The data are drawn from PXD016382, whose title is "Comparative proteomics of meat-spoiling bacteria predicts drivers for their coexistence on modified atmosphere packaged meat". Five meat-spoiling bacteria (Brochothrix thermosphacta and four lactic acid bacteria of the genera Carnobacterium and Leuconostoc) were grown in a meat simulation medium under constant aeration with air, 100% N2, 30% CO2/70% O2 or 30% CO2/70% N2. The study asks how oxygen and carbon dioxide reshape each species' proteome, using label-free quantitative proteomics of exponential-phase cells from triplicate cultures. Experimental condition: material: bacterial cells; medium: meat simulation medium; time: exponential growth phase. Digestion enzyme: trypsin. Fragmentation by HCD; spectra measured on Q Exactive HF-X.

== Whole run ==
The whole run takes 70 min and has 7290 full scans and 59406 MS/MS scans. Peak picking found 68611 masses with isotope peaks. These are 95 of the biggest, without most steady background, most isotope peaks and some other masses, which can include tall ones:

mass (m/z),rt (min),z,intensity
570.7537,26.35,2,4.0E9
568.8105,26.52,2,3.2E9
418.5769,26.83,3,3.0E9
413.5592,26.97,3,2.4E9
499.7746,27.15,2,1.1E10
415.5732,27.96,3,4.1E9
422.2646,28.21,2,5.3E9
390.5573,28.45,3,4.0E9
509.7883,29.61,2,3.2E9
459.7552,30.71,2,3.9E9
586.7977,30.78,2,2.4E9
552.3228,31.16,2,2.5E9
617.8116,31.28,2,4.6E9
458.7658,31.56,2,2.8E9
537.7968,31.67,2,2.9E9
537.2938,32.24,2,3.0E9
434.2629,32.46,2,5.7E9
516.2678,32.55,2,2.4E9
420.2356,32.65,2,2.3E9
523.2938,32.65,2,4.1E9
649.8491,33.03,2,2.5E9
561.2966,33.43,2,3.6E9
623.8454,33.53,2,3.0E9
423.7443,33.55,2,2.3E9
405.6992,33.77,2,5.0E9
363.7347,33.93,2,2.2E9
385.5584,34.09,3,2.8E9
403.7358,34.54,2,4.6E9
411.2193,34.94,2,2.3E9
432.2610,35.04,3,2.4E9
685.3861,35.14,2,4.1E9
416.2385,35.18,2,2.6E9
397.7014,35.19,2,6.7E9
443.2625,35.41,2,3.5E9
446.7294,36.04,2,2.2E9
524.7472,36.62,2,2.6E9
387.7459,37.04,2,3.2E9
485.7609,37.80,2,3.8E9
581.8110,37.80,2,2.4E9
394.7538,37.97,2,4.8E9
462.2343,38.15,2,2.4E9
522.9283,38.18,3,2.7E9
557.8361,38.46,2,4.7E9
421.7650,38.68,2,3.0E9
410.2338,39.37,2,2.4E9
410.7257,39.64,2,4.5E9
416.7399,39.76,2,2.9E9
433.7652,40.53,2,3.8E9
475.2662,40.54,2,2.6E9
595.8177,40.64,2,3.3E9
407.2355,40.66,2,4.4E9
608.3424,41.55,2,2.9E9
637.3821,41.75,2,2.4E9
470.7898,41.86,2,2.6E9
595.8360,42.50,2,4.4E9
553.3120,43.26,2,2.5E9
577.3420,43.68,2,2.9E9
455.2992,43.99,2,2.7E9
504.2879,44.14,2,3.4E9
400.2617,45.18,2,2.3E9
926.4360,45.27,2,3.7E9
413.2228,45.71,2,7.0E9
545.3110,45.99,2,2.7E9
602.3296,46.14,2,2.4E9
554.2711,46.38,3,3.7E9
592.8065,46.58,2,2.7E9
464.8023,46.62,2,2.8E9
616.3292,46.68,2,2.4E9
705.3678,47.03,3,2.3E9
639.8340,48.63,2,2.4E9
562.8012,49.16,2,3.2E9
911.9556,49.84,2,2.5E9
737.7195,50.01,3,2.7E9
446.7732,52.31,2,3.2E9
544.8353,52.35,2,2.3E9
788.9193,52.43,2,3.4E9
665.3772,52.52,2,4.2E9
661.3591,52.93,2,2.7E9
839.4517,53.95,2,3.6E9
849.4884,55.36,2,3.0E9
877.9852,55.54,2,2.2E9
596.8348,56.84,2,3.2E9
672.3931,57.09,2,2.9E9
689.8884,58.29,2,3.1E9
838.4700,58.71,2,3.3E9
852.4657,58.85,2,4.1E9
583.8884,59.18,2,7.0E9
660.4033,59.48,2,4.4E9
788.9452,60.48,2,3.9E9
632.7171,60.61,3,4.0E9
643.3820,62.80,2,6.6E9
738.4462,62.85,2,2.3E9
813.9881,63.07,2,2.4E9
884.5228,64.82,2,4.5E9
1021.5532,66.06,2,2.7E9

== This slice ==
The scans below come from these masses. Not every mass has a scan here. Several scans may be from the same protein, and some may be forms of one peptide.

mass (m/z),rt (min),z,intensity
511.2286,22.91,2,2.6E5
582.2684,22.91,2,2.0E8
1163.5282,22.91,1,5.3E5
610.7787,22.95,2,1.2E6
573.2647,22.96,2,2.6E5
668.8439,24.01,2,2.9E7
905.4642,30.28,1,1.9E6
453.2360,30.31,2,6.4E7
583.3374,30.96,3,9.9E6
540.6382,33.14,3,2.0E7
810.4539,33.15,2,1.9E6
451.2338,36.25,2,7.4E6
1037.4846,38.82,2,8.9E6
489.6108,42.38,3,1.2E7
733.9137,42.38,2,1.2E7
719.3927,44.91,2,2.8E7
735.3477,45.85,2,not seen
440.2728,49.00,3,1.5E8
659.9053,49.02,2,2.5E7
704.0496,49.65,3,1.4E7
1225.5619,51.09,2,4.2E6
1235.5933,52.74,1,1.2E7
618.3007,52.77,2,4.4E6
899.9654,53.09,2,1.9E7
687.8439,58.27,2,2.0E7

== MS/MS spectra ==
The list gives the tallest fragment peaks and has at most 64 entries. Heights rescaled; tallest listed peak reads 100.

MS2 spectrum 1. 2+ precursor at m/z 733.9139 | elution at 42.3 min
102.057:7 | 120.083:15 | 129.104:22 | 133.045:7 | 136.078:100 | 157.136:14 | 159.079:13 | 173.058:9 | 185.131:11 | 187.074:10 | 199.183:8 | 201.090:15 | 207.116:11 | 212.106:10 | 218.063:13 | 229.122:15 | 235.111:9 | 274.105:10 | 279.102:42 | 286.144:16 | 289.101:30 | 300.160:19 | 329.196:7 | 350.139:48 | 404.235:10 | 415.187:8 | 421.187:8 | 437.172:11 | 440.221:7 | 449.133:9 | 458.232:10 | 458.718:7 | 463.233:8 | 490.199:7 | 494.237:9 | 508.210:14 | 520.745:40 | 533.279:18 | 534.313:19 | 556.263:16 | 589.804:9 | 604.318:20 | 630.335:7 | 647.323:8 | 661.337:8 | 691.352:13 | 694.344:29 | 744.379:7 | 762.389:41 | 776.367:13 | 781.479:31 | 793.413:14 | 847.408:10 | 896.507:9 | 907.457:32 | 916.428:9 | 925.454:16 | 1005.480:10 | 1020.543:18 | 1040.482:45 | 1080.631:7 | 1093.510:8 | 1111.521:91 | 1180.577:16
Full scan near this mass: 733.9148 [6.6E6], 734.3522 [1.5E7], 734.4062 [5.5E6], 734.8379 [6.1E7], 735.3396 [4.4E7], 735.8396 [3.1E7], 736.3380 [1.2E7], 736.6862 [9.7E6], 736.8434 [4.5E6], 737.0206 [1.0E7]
Proposed sequence: DGTIAIDPGGKLPGR [90%]
Peak annotations: b2+ = 173.058, b3+ = 274.105, y3+ = 329.196, b5-H2O+ = 440.221, b5+ = 458.232, y8+ = 781.479, y9+ = 896.507, y11+ = 1080.631
Probably mixed in: C[+57.0215]GAC[+57.0215]LNVC[+57.0215]PVYR [z=2] - b2+ = 218.063, b3+ = 289.101, b4+ = 449.133, y4+ = 534.313, y5+ = 694.344, y6+ = 793.413, y7+ = 907.457, y8+ = 1020.543, y9+ = 1180.577

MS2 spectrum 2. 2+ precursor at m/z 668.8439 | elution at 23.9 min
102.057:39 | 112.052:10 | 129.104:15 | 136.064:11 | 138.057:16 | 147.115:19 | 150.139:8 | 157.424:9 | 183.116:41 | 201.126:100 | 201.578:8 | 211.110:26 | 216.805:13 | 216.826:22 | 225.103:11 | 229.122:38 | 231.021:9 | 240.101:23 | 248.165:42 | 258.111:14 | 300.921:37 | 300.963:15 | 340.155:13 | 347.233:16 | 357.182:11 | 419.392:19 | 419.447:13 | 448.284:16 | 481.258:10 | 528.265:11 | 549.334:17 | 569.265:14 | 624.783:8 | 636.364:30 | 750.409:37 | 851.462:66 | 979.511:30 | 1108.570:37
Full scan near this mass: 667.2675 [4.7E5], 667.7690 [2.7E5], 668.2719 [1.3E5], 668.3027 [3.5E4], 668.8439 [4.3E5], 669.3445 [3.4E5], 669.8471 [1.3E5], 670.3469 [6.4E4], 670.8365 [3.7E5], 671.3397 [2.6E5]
Proposed sequence: EVEQTNSTTVTK [99%]
Peak annotations: a1+ = 102.057, y1-H2O+ = 129.104, y1+ = 147.115, a2+ = 201.126, b2-H2O+ = 211.110, b2+ = 229.122, internal-EQ-H2O = 240.101, y2+ = 248.165, internal-EQ = 258.111, b3-H2O+ = 340.155, y3+ = 347.233, internal-VEQ = 357.182, y4+ = 448.284, y9-H2O++ = 481.258, y5+ = 549.334, b5-H2O+ = 569.265, y6+ = 636.364, y7+ = 750.409, y8+ = 851.462, y9+ = 979.511, y10+ = 1108.570

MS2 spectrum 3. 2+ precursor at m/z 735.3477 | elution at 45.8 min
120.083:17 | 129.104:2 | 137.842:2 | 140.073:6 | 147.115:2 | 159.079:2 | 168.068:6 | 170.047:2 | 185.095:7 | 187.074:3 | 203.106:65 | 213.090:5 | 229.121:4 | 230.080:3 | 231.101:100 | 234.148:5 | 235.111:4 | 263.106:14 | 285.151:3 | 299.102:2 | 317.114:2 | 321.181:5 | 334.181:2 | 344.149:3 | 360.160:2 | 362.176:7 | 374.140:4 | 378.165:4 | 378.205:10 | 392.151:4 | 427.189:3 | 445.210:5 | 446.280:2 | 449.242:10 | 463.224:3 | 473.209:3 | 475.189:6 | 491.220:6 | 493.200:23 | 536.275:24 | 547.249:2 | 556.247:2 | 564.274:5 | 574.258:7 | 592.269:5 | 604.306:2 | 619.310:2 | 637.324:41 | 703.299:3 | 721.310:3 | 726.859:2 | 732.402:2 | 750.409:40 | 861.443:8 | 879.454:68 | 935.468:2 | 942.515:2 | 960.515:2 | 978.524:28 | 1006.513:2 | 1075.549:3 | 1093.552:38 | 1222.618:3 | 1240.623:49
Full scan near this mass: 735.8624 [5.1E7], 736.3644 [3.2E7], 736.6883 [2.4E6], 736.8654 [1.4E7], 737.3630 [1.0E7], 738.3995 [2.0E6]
Proposed sequence: DNSFAM[+15.9949]NDISALR [90%]
Peak annotations: imm(F) = 120.083, b2+ = 230.080, b3-H2O+ = 299.102, b3+ = 317.114, y4+ = 446.280, y8+ = 935.468, y9-CH4SO+ = 942.515, y9+ = 1006.513, y11-H2O+ = 1222.618, y11+ = 1240.623
Probably mixed in: TEFDVELTSAGSSK [z=2] - y1+ = 147.115, b2+ = 231.101, y2+ = 234.148, y3+ = 321.181, y4+ = 378.205, y5+ = 449.242, b4+ = 493.200, y6+ = 536.275, b5+ = 592.269, y7+ = 637.324, b6+ = 721.310, y8+ = 750.409, y9+ = 879.454, y10+ = 978.524, y11+ = 1093.552

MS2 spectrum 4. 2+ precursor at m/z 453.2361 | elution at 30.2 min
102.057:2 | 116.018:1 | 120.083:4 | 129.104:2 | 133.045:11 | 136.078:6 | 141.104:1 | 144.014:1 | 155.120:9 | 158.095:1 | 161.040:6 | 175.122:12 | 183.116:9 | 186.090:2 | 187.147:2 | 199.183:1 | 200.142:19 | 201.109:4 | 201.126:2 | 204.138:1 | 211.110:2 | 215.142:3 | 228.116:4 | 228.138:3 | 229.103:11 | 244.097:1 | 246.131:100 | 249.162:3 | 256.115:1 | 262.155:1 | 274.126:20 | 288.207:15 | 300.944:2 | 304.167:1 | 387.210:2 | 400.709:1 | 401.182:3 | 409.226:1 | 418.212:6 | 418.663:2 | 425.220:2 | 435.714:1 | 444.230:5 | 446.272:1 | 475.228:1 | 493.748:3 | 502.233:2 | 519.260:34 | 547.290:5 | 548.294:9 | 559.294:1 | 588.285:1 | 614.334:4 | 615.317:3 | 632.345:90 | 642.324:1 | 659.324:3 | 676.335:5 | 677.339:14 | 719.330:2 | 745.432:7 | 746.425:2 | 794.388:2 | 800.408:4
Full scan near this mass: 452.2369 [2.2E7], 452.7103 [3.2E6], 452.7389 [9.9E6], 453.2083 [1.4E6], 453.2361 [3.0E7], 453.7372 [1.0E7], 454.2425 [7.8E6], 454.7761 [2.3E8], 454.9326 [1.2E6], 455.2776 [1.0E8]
Proposed sequence: C[+57.0215]IITNER [99%]
Peak annotations: imm(E) = 102.057, a1+ = 133.045, y1-NH3+ = 158.095, y1+ = 175.122, internal-IT-CO = 187.147, internal-IT = 215.142, internal-NE = 244.097, a2+ = 246.131, b2-H2O+ = 256.115, b2+ = 274.126, y2+ = 304.167, b3+ = 387.210, y3-NH3+ = 401.182, y3+ = 418.212, parent-H2O++ = 444.230, y4-NH3+ = 502.233, y4+ = 519.260, y5-H2O+ = 614.334, y5-NH3+ = 615.317, y5+ = 632.345, y6+ = 745.432

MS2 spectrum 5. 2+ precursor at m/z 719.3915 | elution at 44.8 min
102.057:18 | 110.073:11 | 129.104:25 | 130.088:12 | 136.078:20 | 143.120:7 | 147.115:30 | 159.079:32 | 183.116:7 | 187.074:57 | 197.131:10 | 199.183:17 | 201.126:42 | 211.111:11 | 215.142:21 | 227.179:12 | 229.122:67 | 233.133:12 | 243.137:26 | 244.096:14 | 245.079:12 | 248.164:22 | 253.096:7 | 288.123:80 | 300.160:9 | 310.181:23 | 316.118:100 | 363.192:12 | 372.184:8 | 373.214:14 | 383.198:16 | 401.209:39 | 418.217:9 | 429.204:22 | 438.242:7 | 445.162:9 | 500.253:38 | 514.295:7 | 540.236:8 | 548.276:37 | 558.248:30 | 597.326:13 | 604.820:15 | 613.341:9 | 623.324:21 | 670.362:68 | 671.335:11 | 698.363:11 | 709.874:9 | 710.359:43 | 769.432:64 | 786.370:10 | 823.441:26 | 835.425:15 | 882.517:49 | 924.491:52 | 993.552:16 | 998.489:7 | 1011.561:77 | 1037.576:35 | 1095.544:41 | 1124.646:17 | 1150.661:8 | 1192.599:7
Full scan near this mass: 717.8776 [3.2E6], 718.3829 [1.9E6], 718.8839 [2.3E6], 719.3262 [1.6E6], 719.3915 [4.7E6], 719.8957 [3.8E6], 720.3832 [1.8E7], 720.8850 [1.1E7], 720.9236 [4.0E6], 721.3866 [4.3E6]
Proposed sequence: TGEILTLSGQQYK [99%]
Peak annotations: imm(E) = 102.057, y1-H2O+ = 129.104, y1-NH3+ = 130.088, imm(Y) = 136.078, y1+ = 147.115, b2+ = 159.079, b3+ = 288.123, internal-GEI = 300.160, y2+ = 310.181, a4+ = 373.214, b4-H2O+ = 383.198, b4+ = 401.209, y3+ = 438.242, b5+ = 514.295, y5+ = 623.324, y6+ = 710.359, y7+ = 823.441, y8+ = 924.491, y9+ = 1037.576, y10+ = 1150.661

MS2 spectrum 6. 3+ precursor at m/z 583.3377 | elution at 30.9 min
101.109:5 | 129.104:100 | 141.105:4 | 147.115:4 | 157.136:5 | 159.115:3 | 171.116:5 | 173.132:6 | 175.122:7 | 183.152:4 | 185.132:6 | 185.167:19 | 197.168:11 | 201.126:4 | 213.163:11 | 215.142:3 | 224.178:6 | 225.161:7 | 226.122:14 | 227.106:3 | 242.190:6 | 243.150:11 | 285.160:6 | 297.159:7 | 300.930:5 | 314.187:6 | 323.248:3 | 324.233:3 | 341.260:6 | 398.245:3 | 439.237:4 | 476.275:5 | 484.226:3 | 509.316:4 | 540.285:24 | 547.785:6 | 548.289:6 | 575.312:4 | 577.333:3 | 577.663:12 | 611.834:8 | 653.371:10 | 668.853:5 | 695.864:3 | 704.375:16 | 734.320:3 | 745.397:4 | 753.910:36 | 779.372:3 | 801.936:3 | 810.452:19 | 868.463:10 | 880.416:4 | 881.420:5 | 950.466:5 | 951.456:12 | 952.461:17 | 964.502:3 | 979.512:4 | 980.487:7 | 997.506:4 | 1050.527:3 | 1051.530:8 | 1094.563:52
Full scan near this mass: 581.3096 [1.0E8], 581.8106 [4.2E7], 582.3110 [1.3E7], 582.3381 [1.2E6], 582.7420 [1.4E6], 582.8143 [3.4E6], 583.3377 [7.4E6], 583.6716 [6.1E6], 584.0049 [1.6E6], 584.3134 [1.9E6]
Proposed sequence: KLVANKPENTITYTR [99%]
Peak annotations: a1+ = 101.109, internal-VA = 171.116, y1+ = 175.122, internal-LV-CO = 185.167, internal-LV = 213.163, internal-TI = 215.142, b2-H2O+ = 224.178, b2-NH3+ = 225.161, internal-PE = 227.106, b2+ = 242.190, internal-NK = 243.150, internal-VAN = 285.160, internal-ANK = 314.187, b3-H2O+ = 323.248, b3-NH3+ = 324.233, b3+ = 341.260, internal-LVAN = 398.245, y3+ = 439.237, b5-NH3+ = 509.316, y4+ = 540.285, y9++ = 547.785, y9++ isotope = 548.289, parent-H2O+++ = 577.333, parent-NH3+++ = 577.663, y10++ = 611.834, y5+ = 653.371, y11++ = 668.853, y12-NH3++ = 695.864, y12++ = 704.375, y13-NH3++ = 745.397, y13++ = 753.910, y14-NH3++ = 801.936, y14++ = 810.452, y7+ = 868.463, y8-NH3+ = 980.487, y8+ = 997.506, y9+ = 1094.563

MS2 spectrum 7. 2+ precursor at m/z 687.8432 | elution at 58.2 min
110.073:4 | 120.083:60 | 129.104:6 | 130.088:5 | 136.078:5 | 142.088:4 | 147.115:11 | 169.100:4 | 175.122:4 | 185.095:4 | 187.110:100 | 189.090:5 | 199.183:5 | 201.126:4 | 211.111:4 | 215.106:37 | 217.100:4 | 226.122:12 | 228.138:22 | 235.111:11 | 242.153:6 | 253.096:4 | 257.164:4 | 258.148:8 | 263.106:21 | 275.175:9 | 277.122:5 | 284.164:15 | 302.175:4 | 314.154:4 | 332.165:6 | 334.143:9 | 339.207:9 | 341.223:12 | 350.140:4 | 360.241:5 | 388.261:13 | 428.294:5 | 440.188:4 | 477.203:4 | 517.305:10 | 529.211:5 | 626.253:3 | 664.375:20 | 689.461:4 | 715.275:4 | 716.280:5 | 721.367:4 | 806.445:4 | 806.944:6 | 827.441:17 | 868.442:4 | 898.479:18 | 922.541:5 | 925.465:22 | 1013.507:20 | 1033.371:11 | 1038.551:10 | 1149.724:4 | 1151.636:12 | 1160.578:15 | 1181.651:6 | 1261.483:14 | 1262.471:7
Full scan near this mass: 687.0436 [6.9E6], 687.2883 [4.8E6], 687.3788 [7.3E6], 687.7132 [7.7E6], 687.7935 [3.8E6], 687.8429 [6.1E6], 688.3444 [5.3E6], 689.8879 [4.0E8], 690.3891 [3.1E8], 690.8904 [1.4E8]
Proposed sequence: DVFDAYFELQK [99%]
Peak annotations: imm(F) = 120.083, y1-H2O+ = 129.104, y1-NH3+ = 130.088, imm(Y) = 136.078, y1+ = 147.115, a2+ = 187.110, b2+ = 215.106, internal-AY = 235.111, internal-LQ = 242.153, y2-H2O+ = 257.164, y2-NH3+ = 258.148, internal-FD = 263.106, y2+ = 275.175, internal-FE = 277.122, internal-FDA = 334.143, internal-DAY = 350.140, y3+ = 388.261, internal-YFE = 440.188, b4+ = 477.203, y4+ = 517.305, y5+ = 664.375, y6+ = 827.441, y7+ = 898.479, y8+ = 1013.507, y9+ = 1160.578

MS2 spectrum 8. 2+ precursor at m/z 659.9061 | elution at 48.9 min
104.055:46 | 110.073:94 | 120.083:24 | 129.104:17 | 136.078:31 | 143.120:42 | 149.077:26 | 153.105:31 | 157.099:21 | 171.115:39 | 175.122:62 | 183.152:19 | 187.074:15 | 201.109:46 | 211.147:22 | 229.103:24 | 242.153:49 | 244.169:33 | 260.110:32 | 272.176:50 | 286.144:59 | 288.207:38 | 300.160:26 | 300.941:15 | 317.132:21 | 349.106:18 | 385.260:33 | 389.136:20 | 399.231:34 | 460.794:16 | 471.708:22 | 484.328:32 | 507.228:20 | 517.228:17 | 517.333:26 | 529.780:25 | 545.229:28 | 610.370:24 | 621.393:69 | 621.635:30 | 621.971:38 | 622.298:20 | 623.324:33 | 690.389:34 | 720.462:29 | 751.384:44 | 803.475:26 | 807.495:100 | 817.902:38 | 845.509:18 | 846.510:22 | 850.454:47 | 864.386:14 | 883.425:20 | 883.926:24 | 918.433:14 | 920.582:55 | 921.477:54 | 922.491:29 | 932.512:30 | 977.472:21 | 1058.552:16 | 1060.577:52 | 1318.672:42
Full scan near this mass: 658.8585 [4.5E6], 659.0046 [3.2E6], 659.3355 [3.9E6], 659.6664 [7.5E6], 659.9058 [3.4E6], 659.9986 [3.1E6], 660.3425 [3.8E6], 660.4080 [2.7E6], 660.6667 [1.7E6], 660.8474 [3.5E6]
Proposed sequence: VGELLSVHVIPR [99%]
Peak annotations: imm(H) = 110.073, a2+ = 129.104, b2+ = 157.099, y1+ = 175.122, y2+ = 272.176, b3+ = 286.144, internal-GEL = 300.160, y3+ = 385.260, b4+ = 399.231, y8++ = 460.794, y4+ = 484.328, y9++ = 517.333, y11++ = 610.370, y5+ = 621.393, y6+ = 720.462, y7+ = 807.495, y8+ = 920.582

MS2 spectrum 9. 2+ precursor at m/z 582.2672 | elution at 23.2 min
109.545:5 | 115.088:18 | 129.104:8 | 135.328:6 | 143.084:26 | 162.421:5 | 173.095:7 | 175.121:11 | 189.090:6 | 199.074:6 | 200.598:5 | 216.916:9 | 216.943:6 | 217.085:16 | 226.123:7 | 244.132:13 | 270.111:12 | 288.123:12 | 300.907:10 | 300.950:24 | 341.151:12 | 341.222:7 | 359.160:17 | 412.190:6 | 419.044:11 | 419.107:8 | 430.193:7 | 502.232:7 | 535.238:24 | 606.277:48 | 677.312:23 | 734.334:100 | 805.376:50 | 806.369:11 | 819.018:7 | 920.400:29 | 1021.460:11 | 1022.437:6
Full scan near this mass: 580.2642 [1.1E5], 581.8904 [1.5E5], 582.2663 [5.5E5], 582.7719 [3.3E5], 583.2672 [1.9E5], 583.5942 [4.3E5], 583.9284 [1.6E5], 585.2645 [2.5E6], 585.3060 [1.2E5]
Proposed sequence: AATDAGAAAC[+57.0215]ER [99%]
Peak annotations: a2+ = 115.088, b2+ = 143.084, internal-AT = 173.095, y1+ = 175.121, internal-TD-CO = 189.090, internal-TD-H2O = 199.074, internal-TD = 217.085, b3-H2O+ = 226.123, b3+ = 244.132, internal-ATD-H2O = 270.111, internal-ATD = 288.123, b4-H2O+ = 341.151, b4+ = 359.160, b5-H2O+ = 412.190, b5+ = 430.193, y4+ = 535.238, y5+ = 606.277, y6+ = 677.312, y7+ = 734.334, y8+ = 805.376, y9+ = 920.400, y10+ = 1021.460

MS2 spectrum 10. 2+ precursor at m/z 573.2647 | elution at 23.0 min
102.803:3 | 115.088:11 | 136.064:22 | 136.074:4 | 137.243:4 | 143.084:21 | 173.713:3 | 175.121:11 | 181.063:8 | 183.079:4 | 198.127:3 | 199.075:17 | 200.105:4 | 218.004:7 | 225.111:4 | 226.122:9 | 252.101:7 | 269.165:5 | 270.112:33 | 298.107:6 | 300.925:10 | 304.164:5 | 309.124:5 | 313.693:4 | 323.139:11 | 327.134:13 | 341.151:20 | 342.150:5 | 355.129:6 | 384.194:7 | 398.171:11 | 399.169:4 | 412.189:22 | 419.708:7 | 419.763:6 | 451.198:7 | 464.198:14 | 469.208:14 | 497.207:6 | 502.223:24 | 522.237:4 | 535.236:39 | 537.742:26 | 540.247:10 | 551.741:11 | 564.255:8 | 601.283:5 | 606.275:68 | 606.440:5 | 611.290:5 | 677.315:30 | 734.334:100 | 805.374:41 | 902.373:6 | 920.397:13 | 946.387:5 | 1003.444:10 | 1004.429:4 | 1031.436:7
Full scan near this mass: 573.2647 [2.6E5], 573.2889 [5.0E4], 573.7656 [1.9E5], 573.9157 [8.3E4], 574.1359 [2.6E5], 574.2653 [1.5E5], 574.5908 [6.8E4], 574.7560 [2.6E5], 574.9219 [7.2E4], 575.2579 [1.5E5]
Compared with scan 9, this peptide measures about 18.01 Da lighter. Recurring here: scan 9's b2+, y1+, y4+, y5+, y6+, y7+, y8+ and y9+. Shifted by that mass: scan 9's b3+ to 226.122, b4+ to 341.151, b5+ to 412.189, y10+ to 1003.444.
Proposed sequence: AAT[-18.0106]DAGAAAC[+57.0215]ER [85%]; alternatively anything else [15%]
Peak annotations: a2+ = 115.088, b2+ = 143.084, y1+ = 175.121, internal-T[-18.0106]D-H2O = 181.063, a3+ = 198.127, internal-T[-18.0106]D = 199.075, internal-AGA = 200.105, b3+ = 226.122, internal-AT[-18.0106]D-H2O = 252.101, internal-AT[-18.0106]D = 270.112, y2+ = 304.164, b4-H2O+ = 323.139, internal-T[-18.0106]DAG = 327.134, b4+ = 341.151, a5+ = 384.194, b5+ = 412.189, b6-H2O+ = 451.198, y3+ = 464.198, b6+ = 469.208, y10++ = 502.223, b7-H2O+ = 522.237, y4+ = 535.236, y11++ = 537.742, b7+ = 540.247, parent-H2O++ = 564.255, y5+ = 606.275, b8+ = 611.290, y6+ = 677.315, y7+ = 734.334, y8+ = 805.374, y9+ = 920.397, y10+ = 1003.444

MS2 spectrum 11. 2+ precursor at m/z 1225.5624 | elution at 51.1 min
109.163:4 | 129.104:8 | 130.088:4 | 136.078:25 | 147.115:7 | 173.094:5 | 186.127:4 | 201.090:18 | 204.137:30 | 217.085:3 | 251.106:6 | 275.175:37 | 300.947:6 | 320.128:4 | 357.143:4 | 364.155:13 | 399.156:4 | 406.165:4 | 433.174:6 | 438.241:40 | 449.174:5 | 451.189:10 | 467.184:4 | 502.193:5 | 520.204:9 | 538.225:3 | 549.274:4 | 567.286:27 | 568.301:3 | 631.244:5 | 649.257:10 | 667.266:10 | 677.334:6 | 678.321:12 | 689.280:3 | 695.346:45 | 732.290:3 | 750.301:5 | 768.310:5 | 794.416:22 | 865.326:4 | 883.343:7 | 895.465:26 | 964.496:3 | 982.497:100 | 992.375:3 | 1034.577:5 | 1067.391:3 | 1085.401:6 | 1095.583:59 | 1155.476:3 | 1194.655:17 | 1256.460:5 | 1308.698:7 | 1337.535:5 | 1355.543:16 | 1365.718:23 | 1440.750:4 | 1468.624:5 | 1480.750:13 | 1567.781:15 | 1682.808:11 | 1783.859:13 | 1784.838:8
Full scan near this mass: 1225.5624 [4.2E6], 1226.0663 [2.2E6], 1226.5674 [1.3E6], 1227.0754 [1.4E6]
Proposed sequence: AEYSSETDSDGNVISTVQEYAGK [99%]
Peak annotations: y1-H2O+ = 129.104, y1-NH3+ = 130.088, imm(Y) = 136.078, y1+ = 147.115, a2+ = 173.094, y2-H2O+ = 186.127, b2+ = 201.090, y2+ = 204.137, internal-SE = 217.085, internal-YS = 251.106, y3+ = 275.175, b3+ = 364.155, b4-H2O+ = 433.174, y4+ = 438.241, b4+ = 451.189, internal-EYSS = 467.184, b5+ = 538.225, y5-H2O+ = 549.274, y5+ = 567.286, b6-H2O+ = 649.257, b6+ = 667.266, y6-H2O+ = 677.334, y6-NH3+ = 678.321, y6+ = 695.346, b7-H2O+ = 750.301, b7+ = 768.310, y7+ = 794.416, b8-H2O+ = 865.326, b8+ = 883.343, y8+ = 895.465, y9+ = 982.497, b10-H2O+ = 1067.391, b10+ = 1085.401, y10+ = 1095.583, y11+ = 1194.655, y12+ = 1308.698, b13-H2O+ = 1337.535, b13+ = 1355.543, y13+ = 1365.718, b14+ = 1468.624, y14+ = 1480.750, y15+ = 1567.781, y16+ = 1682.808, y17+ = 1783.859

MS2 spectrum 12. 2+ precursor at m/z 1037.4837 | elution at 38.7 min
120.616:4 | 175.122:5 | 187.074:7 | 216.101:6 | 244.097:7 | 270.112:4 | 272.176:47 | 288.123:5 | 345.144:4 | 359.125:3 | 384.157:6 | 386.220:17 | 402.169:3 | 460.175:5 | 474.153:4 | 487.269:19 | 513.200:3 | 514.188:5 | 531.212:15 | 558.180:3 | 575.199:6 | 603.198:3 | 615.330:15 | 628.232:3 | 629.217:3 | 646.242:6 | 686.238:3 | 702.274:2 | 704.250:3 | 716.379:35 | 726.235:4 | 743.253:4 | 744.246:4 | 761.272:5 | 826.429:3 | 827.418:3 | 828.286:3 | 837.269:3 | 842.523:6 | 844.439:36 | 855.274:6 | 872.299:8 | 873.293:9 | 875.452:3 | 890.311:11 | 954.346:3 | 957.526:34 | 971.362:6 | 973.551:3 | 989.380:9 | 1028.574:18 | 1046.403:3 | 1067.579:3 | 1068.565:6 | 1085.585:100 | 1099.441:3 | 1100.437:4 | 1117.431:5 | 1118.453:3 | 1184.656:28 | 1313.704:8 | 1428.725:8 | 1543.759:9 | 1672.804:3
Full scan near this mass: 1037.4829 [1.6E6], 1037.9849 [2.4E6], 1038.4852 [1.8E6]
Proposed sequence: DATNEDDEVGALQTQTNPR [99%]
Peak annotations: y1+ = 175.122, b2+ = 187.074, internal-TN = 216.101, internal-NE = 244.097, b3-H2O+ = 270.112, y2+ = 272.176, b3+ = 288.123, internal-TNE = 345.144, internal-NED = 359.125, b4-H2O+ = 384.157, y3+ = 386.220, b4+ = 402.169, internal-TNED = 460.175, internal-NEDD = 474.153, y4+ = 487.269, b5-H2O+ = 513.200, b5-NH3+ = 514.188, b5+ = 531.212, y5+ = 615.330, b6-H2O+ = 628.232, b6-NH3+ = 629.217, b6+ = 646.242, y6+ = 716.379, b7-H2O+ = 743.253, b7-NH3+ = 744.246, b7+ = 761.272, y7-H2O+ = 826.429, y7-NH3+ = 827.418, y7+ = 844.439, b8-H2O+ = 872.299, b8-NH3+ = 873.293, b8+ = 890.311, y8+ = 957.526, b9+ = 989.380, b10+ = 1046.403, y10-H2O+ = 1067.579, y10-NH3+ = 1068.565, y10+ = 1085.585, b11-H2O+ = 1099.441, b11-H2O+ isotope = 1100.437, y11+ = 1184.656, y12+ = 1313.704, y13+ = 1428.725, y14+ = 1543.759, y15+ = 1672.804

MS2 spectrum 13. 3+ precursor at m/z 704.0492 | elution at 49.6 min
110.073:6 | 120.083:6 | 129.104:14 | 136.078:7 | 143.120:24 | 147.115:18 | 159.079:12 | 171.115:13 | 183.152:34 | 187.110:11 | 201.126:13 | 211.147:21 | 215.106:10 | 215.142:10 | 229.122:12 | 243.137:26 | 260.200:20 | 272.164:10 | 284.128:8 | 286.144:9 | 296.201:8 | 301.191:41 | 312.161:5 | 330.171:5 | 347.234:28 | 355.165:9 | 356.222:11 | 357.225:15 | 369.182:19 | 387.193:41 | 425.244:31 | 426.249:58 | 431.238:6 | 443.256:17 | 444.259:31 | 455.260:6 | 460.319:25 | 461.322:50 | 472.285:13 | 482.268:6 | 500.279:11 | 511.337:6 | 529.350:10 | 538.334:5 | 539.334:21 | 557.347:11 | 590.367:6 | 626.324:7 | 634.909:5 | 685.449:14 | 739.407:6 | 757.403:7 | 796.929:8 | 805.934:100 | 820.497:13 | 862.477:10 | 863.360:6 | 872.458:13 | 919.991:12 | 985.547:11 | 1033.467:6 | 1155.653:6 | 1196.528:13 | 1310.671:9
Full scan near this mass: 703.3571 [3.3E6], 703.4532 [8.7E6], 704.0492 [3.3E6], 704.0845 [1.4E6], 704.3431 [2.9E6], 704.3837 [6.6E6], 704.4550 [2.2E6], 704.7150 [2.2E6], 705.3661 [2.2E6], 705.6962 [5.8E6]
Proposed sequence: TGIDLPGEATGIIGQEKEPGK [99%]
Peak annotations: y1-H2O+ = 129.104, y1+ = 147.115, b2+ = 159.079, y2-NH3+ = 187.110, b3+ = 272.164, internal-PGE = 284.128, internal-GID = 286.144, y3+ = 301.191, internal-PGEA = 355.165, b4-H2O+ = 369.182, b4+ = 387.193, a5+ = 472.285, b5-H2O+ = 482.268, b5+ = 500.279, y15++ = 757.403, y16-H2O++ = 796.929, y16++ = 805.934, y17++ = 862.477, y8+ = 872.458, y18++ = 919.991, y9+ = 985.547, y11+ = 1155.653

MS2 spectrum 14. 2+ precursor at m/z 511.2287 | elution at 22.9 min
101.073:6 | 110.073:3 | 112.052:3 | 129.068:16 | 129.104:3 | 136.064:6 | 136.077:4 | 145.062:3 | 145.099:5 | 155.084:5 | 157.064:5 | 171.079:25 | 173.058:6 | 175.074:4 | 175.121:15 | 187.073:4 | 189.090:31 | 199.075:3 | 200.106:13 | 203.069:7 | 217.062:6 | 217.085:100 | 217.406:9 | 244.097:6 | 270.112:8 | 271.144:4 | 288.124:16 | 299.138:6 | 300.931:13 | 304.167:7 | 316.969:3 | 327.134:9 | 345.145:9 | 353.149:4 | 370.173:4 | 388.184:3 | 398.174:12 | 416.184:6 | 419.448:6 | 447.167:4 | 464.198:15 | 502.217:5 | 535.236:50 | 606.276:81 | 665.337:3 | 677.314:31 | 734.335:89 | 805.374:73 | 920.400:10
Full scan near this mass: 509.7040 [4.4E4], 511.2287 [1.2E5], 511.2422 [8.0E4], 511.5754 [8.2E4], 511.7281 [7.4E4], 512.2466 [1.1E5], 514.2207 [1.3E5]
Against scan 9, this peptide measures about 142.08 Da lighter. The two peak together, so the shorter may have broken off the longer in the ion source. Recurring here: that scan's y1+, y4+, y5+, y6+, y7+, y8+ and y9+. Shifted by that mass: scan 9's b4+ to 217.085 (b2+ here), b5+ to 288.124 (b3+ here).
Proposed sequence: TDAGAAAC[+57.0215]ER [99%]
Peak annotations: internal-AG-CO = 101.073, internal-AG = 129.068, y1+ = 175.121, internal-DA = 187.073, a2+ = 189.090, b2-H2O+ = 199.075, internal-AGA = 200.106, b2+ = 217.085, internal-DAG = 244.097, b3-H2O+ = 270.112, internal-AGAA = 271.144, b3+ = 288.124, y2+ = 304.167, b4-H2O+ = 327.134, b4+ = 345.145, b5-H2O+ = 398.174, b5+ = 416.184, y3-NH3+ = 447.167, y3+ = 464.198, y4+ = 535.236, y5+ = 606.276, y6+ = 677.314, y7+ = 734.335, y8+ = 805.374, y9+ = 920.400

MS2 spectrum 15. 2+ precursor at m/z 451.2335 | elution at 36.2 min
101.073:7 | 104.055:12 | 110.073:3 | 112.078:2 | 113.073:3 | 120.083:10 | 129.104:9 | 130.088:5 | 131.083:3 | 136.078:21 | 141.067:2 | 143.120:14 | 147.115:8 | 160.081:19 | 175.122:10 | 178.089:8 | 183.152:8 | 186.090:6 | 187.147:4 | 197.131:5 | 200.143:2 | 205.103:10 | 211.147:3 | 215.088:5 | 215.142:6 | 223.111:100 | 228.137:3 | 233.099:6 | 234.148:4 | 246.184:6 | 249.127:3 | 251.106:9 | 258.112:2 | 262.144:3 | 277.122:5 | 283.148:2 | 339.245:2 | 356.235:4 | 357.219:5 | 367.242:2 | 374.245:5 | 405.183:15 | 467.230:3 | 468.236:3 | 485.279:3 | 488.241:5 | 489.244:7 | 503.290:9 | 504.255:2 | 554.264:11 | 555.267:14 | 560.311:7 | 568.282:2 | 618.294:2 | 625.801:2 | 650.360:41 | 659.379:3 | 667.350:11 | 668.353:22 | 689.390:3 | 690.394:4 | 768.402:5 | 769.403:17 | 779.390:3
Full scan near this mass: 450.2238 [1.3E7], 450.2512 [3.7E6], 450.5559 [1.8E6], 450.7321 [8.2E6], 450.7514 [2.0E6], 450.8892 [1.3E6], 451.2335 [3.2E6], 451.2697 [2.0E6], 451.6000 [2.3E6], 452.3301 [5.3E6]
Proposed sequence: SYFEQVK with an M+1 precursor [99%]
Peak annotations: imm(Q) = 101.073, imm(F) = 120.083, y1-H2O+ = 129.104, y1-NH3+ = 130.088, imm(Y) = 136.078, y1+ = 147.115, internal-QV-CO = 200.143, a2+ = 223.111, internal-QV = 228.137, b2-H2O+ = 233.099, y2+ = 246.184, internal-FE-CO = 249.127, b2+ = 251.106, internal-EQ = 258.112, internal-FE = 277.122, y3-H2O+ = 356.235, y3-NH3+ = 357.219, y3+ = 374.245, internal-FEQ = 405.183, y4-H2O+ = 485.279, y4+ = 503.290, internal-FEQV = 504.255, y5+ = 650.360

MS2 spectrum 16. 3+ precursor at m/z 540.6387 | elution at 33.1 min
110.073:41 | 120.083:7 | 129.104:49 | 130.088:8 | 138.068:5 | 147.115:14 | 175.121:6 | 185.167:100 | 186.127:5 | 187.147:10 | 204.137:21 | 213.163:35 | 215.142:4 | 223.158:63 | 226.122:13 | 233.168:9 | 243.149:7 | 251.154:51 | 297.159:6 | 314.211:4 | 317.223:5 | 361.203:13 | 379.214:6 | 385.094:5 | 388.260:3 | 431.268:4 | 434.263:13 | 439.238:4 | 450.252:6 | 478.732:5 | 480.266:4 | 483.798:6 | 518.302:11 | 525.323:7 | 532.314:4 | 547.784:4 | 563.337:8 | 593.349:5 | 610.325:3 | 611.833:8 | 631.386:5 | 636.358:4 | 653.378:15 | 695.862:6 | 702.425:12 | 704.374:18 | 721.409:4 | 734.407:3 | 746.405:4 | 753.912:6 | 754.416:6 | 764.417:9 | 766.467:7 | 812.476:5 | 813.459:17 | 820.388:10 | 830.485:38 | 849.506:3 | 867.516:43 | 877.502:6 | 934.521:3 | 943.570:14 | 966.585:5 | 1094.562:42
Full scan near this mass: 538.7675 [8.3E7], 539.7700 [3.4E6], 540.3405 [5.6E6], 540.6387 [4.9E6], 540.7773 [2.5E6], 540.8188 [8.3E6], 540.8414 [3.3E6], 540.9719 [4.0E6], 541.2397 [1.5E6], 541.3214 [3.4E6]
Against scan 6, this peptide measures about 128.10 Da lighter. Recurring here: that scan's y1+, y3+, y9+, y9++, y10++, y12++ and y13++. Moved by the same mass: scan 6's b3+ to 213.163 (b2+ here).
Proposed sequence: LVANKPENTITYTR [99%]
Peak annotations: y1+ = 175.121, a2+ = 185.167, b2+ = 213.163, y3+ = 439.238, y9++ = 547.784, y10++ = 611.833, y12-NH3++ = 695.862, y12++ = 704.374, y13++ = 753.912, y6+ = 754.416, y9+ = 1094.562
Probably mixed in: HIQAISNLGK [z=2] - y1+ = 147.115, y2+ = 204.137, b2+ = 251.154, y3+ = 317.223, b3+ = 379.214, y4+ = 431.268, b4+ = 450.252, y5+ = 518.302, b5+ = 563.337, y6+ = 631.386, y7+ = 702.425, b7+ = 764.417, y8+ = 830.485, b8+ = 877.502, b9+ = 934.521, y9+ = 943.570

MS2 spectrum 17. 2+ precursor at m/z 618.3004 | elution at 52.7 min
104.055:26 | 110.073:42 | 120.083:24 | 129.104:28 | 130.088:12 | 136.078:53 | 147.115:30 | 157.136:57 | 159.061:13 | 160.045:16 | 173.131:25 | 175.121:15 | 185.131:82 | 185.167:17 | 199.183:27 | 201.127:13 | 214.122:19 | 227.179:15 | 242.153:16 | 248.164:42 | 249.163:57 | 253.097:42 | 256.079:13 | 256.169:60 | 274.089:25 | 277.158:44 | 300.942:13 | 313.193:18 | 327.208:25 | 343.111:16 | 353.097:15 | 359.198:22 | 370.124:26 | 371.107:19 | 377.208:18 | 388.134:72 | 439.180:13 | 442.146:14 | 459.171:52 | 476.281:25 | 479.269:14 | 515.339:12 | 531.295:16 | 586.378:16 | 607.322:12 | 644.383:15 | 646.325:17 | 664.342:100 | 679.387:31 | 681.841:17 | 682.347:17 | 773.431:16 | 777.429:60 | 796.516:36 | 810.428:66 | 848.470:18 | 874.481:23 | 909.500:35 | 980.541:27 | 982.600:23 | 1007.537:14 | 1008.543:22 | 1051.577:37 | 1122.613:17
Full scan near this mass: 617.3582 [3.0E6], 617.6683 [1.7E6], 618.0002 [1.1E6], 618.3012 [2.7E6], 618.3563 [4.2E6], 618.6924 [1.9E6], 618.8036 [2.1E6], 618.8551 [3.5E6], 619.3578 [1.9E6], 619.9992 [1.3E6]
Proposed sequence: [+27.9949]-MNNALGMVETK [85%]; alternatively anything else [15%]
Peak annotations: imm(M) = 104.055, y1-H2O+ = 129.104, y1-NH3+ = 130.088, y1+ = 147.115, b1+ = 160.045, internal-ALG = 242.153, y2+ = 248.164, b2-H2O+ = 256.079, b2+ = 274.089, y3-H2O+ = 359.198, b3-H2O+ = 370.124, b3-NH3+ = 371.107, y3+ = 377.208, b3+ = 388.134, b4-NH3+ = 442.146, b4+ = 459.171, y4+ = 476.281, y5+ = 607.322, y6+ = 664.342, y7+ = 777.429, y8+ = 848.470

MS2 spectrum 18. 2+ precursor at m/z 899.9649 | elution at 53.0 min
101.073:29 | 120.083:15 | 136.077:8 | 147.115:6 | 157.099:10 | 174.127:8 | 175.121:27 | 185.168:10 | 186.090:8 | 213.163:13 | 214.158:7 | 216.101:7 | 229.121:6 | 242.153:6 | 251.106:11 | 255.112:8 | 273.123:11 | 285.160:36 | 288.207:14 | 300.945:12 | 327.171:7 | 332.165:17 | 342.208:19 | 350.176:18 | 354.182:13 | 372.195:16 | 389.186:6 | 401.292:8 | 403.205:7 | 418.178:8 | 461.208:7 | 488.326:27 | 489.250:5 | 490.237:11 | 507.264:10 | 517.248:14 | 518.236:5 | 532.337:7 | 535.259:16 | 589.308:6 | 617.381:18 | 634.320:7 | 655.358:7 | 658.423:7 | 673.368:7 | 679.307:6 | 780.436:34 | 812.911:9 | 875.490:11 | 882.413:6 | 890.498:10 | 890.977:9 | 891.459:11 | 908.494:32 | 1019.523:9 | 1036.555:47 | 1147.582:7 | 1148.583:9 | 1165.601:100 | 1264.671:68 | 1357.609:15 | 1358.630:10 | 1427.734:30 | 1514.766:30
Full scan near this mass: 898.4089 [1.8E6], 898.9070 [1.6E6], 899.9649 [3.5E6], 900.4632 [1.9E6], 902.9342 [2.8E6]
Proposed sequence: VGQSYVEQQYESLLR [99%]
Peak annotations: imm(Q) = 101.073, imm(Y) = 136.077, b2+ = 157.099, y1+ = 175.121, internal-GQ = 186.090, internal-QS = 216.101, internal-VE = 229.121, internal-SY = 251.106, internal-GQS-H2O = 255.112, internal-GQS = 273.123, b3+ = 285.160, y2+ = 288.207, internal-SYV-H2O = 332.165, internal-SYV = 350.176, b4-H2O+ = 354.182, b4+ = 372.195, y3+ = 401.292, y4+ = 488.326, a5+ = 507.264, b5-H2O+ = 517.248, b5-NH3+ = 518.236, b5+ = 535.259, y6+ = 780.436, y13-H2O++ = 812.911, parent-NH3++ = 891.459, y7+ = 908.494, y8-NH3+ = 1019.523, y8+ = 1036.555, y9-H2O+ = 1147.582, y9-NH3+ = 1148.583, y9+ = 1165.601, y10+ = 1264.671, y11+ = 1427.734, y12+ = 1514.766

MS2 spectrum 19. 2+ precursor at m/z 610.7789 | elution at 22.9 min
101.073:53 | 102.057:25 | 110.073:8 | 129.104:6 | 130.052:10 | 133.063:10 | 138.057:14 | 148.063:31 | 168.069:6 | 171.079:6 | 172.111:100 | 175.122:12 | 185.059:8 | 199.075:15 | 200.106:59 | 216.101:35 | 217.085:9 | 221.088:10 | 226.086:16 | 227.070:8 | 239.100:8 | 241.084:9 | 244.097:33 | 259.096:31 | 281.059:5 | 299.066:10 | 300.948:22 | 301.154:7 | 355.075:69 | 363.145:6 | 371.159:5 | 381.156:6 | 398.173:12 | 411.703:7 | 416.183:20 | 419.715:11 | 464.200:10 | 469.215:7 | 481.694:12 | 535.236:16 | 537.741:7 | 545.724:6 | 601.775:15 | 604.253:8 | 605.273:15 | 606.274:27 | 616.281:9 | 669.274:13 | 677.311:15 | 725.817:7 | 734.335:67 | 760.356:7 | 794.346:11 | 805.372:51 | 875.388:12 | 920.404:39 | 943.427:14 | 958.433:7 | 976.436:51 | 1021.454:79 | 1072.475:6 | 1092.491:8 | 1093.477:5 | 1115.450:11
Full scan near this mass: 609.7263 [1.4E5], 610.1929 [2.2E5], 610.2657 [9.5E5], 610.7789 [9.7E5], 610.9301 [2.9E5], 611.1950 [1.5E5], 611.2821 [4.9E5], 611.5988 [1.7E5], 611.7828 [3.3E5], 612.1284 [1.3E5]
Compared with scan 9, the neutral mass is about 57.02 Da heavier. The peaks in common include scan 9's y1+, y4+, y5+, y6+, y7+, y8+, y9+ and y10+. Shifted by that mass: that scan's b2+ to 200.106, b3+ to 301.154, b4+ to 416.183.
Proposed sequence: [+57.0215]-AATDAGAAAC[+57.0215]ER [85%]; alternatively anything else [15%]
Peak annotations: a1+ = 101.073, imm(E) = 102.057, a2+ = 172.111, y1+ = 175.122, internal-TD-H2O = 199.075, b2+ = 200.106, internal-TD = 217.085, internal-DAG = 244.097, b3+ = 301.154, b4-H2O+ = 398.173, b4+ = 416.183, y3+ = 464.200, b5-H2O+ = 469.215, y4+ = 535.236, y11-H2O++ = 537.741, parent-H2O++ = 601.775, y5+ = 606.274, y6+ = 677.311, y7+ = 734.335, y8+ = 805.372, y9+ = 920.404, y10+ = 1021.454, y11+ = 1092.491

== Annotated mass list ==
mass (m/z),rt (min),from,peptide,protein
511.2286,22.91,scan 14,TDAGAAAC[+57.0215]ER,eutM
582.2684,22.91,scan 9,AATDAGAAAC[+57.0215]ER,eutM
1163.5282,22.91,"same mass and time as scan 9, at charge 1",AATDAGAAAC[+57.0215]ER,eutM
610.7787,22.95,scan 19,[+57.0215]-AATDAGAAAC[+57.0215]ER,eutM
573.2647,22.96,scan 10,AAT[-18.0106]DAGAAAC[+57.0215]ER,eutM
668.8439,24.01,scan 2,EVEQTNSTTVTK,Penicillin-binding protein 2 (A0A291C174)
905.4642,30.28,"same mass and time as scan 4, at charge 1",C[+57.0215]IITNER,DNA-binding protein (A0A291KJJ5)
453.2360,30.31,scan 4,C[+57.0215]IITNER,DNA-binding protein (A0A291KJJ5)
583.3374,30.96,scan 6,KLVANKPENTITYTR,Penicillin-binding protein 2 (A0A291C174)
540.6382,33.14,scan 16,LVANKPENTITYTR,Penicillin-binding protein 2 (A0A291C174)
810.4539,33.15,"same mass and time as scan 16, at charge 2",LVANKPENTITYTR,Penicillin-binding protein 2 (A0A291C174)
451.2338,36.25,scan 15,SYFEQVK with an M+1 precursor,Penicillin-binding protein 2 (A0A291C174)
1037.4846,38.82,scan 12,DATNEDDEVGALQTQTNPR,Penicillin-binding protein 2 (A0A291C174)
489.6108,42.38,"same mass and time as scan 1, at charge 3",DGTIAIDPGGKLPGR,DNA-binding protein (A0A291KJJ5)
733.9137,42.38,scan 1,DGTIAIDPGGKLPGR,DNA-binding protein (A0A291KJJ5)
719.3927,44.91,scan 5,TGEILTLSGQQYK,Penicillin-binding protein 2 (A0A291C174)
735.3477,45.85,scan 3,DNSFAM[+15.9949]NDISALR,Penicillin-binding protein 2 (A0A291C174)
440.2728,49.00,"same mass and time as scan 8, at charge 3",VGELLSVHVIPR,eutM
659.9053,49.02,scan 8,VGELLSVHVIPR,eutM
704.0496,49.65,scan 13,TGIDLPGEATGIIGQEKEPGK,Penicillin-binding protein 2 (A0A291C174)
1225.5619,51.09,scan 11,AEYSSETDSDGNVISTVQEYAGK,Penicillin-binding protein 2 (A0A291C174)
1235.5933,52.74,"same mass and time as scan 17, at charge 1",[+27.9949]-MNNALGMVETK,eutM
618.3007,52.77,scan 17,[+27.9949]-MNNALGMVETK,eutM
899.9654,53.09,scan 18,VGQSYVEQQYESLLR,Penicillin-binding protein 2 (A0A291C174)
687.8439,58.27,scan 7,DVFDAYFELQK,Penicillin-binding protein 2 (A0A291C174)

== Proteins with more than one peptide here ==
- Scans 1 and 4: 2 peptides of DNA-binding protein (CNY62_12500, A0A291KJJ5). These scans cover residues 11-17 and 31-45 of its 94 residues.
- Scans 2, 3, 5, 6, 7, 11, 12, 13, 15, 16 and 18: 11 peptides of Penicillin-binding protein 2 (CNY62_01915, A0A291C174). These scans cover residues 48-59, 73-87, 263-277, 281-303, 352-364, 425-437, 485-505, 546-564, 574-580 and 678-688 of its 708 residues.
- Scans 8, 9, 10, 14, 17 and 19: 4 peptides of BMC domain-containing protein (eutM, A0A1D2LKC2). These scans cover residues 1-11 and 55-78 of its 89 residues.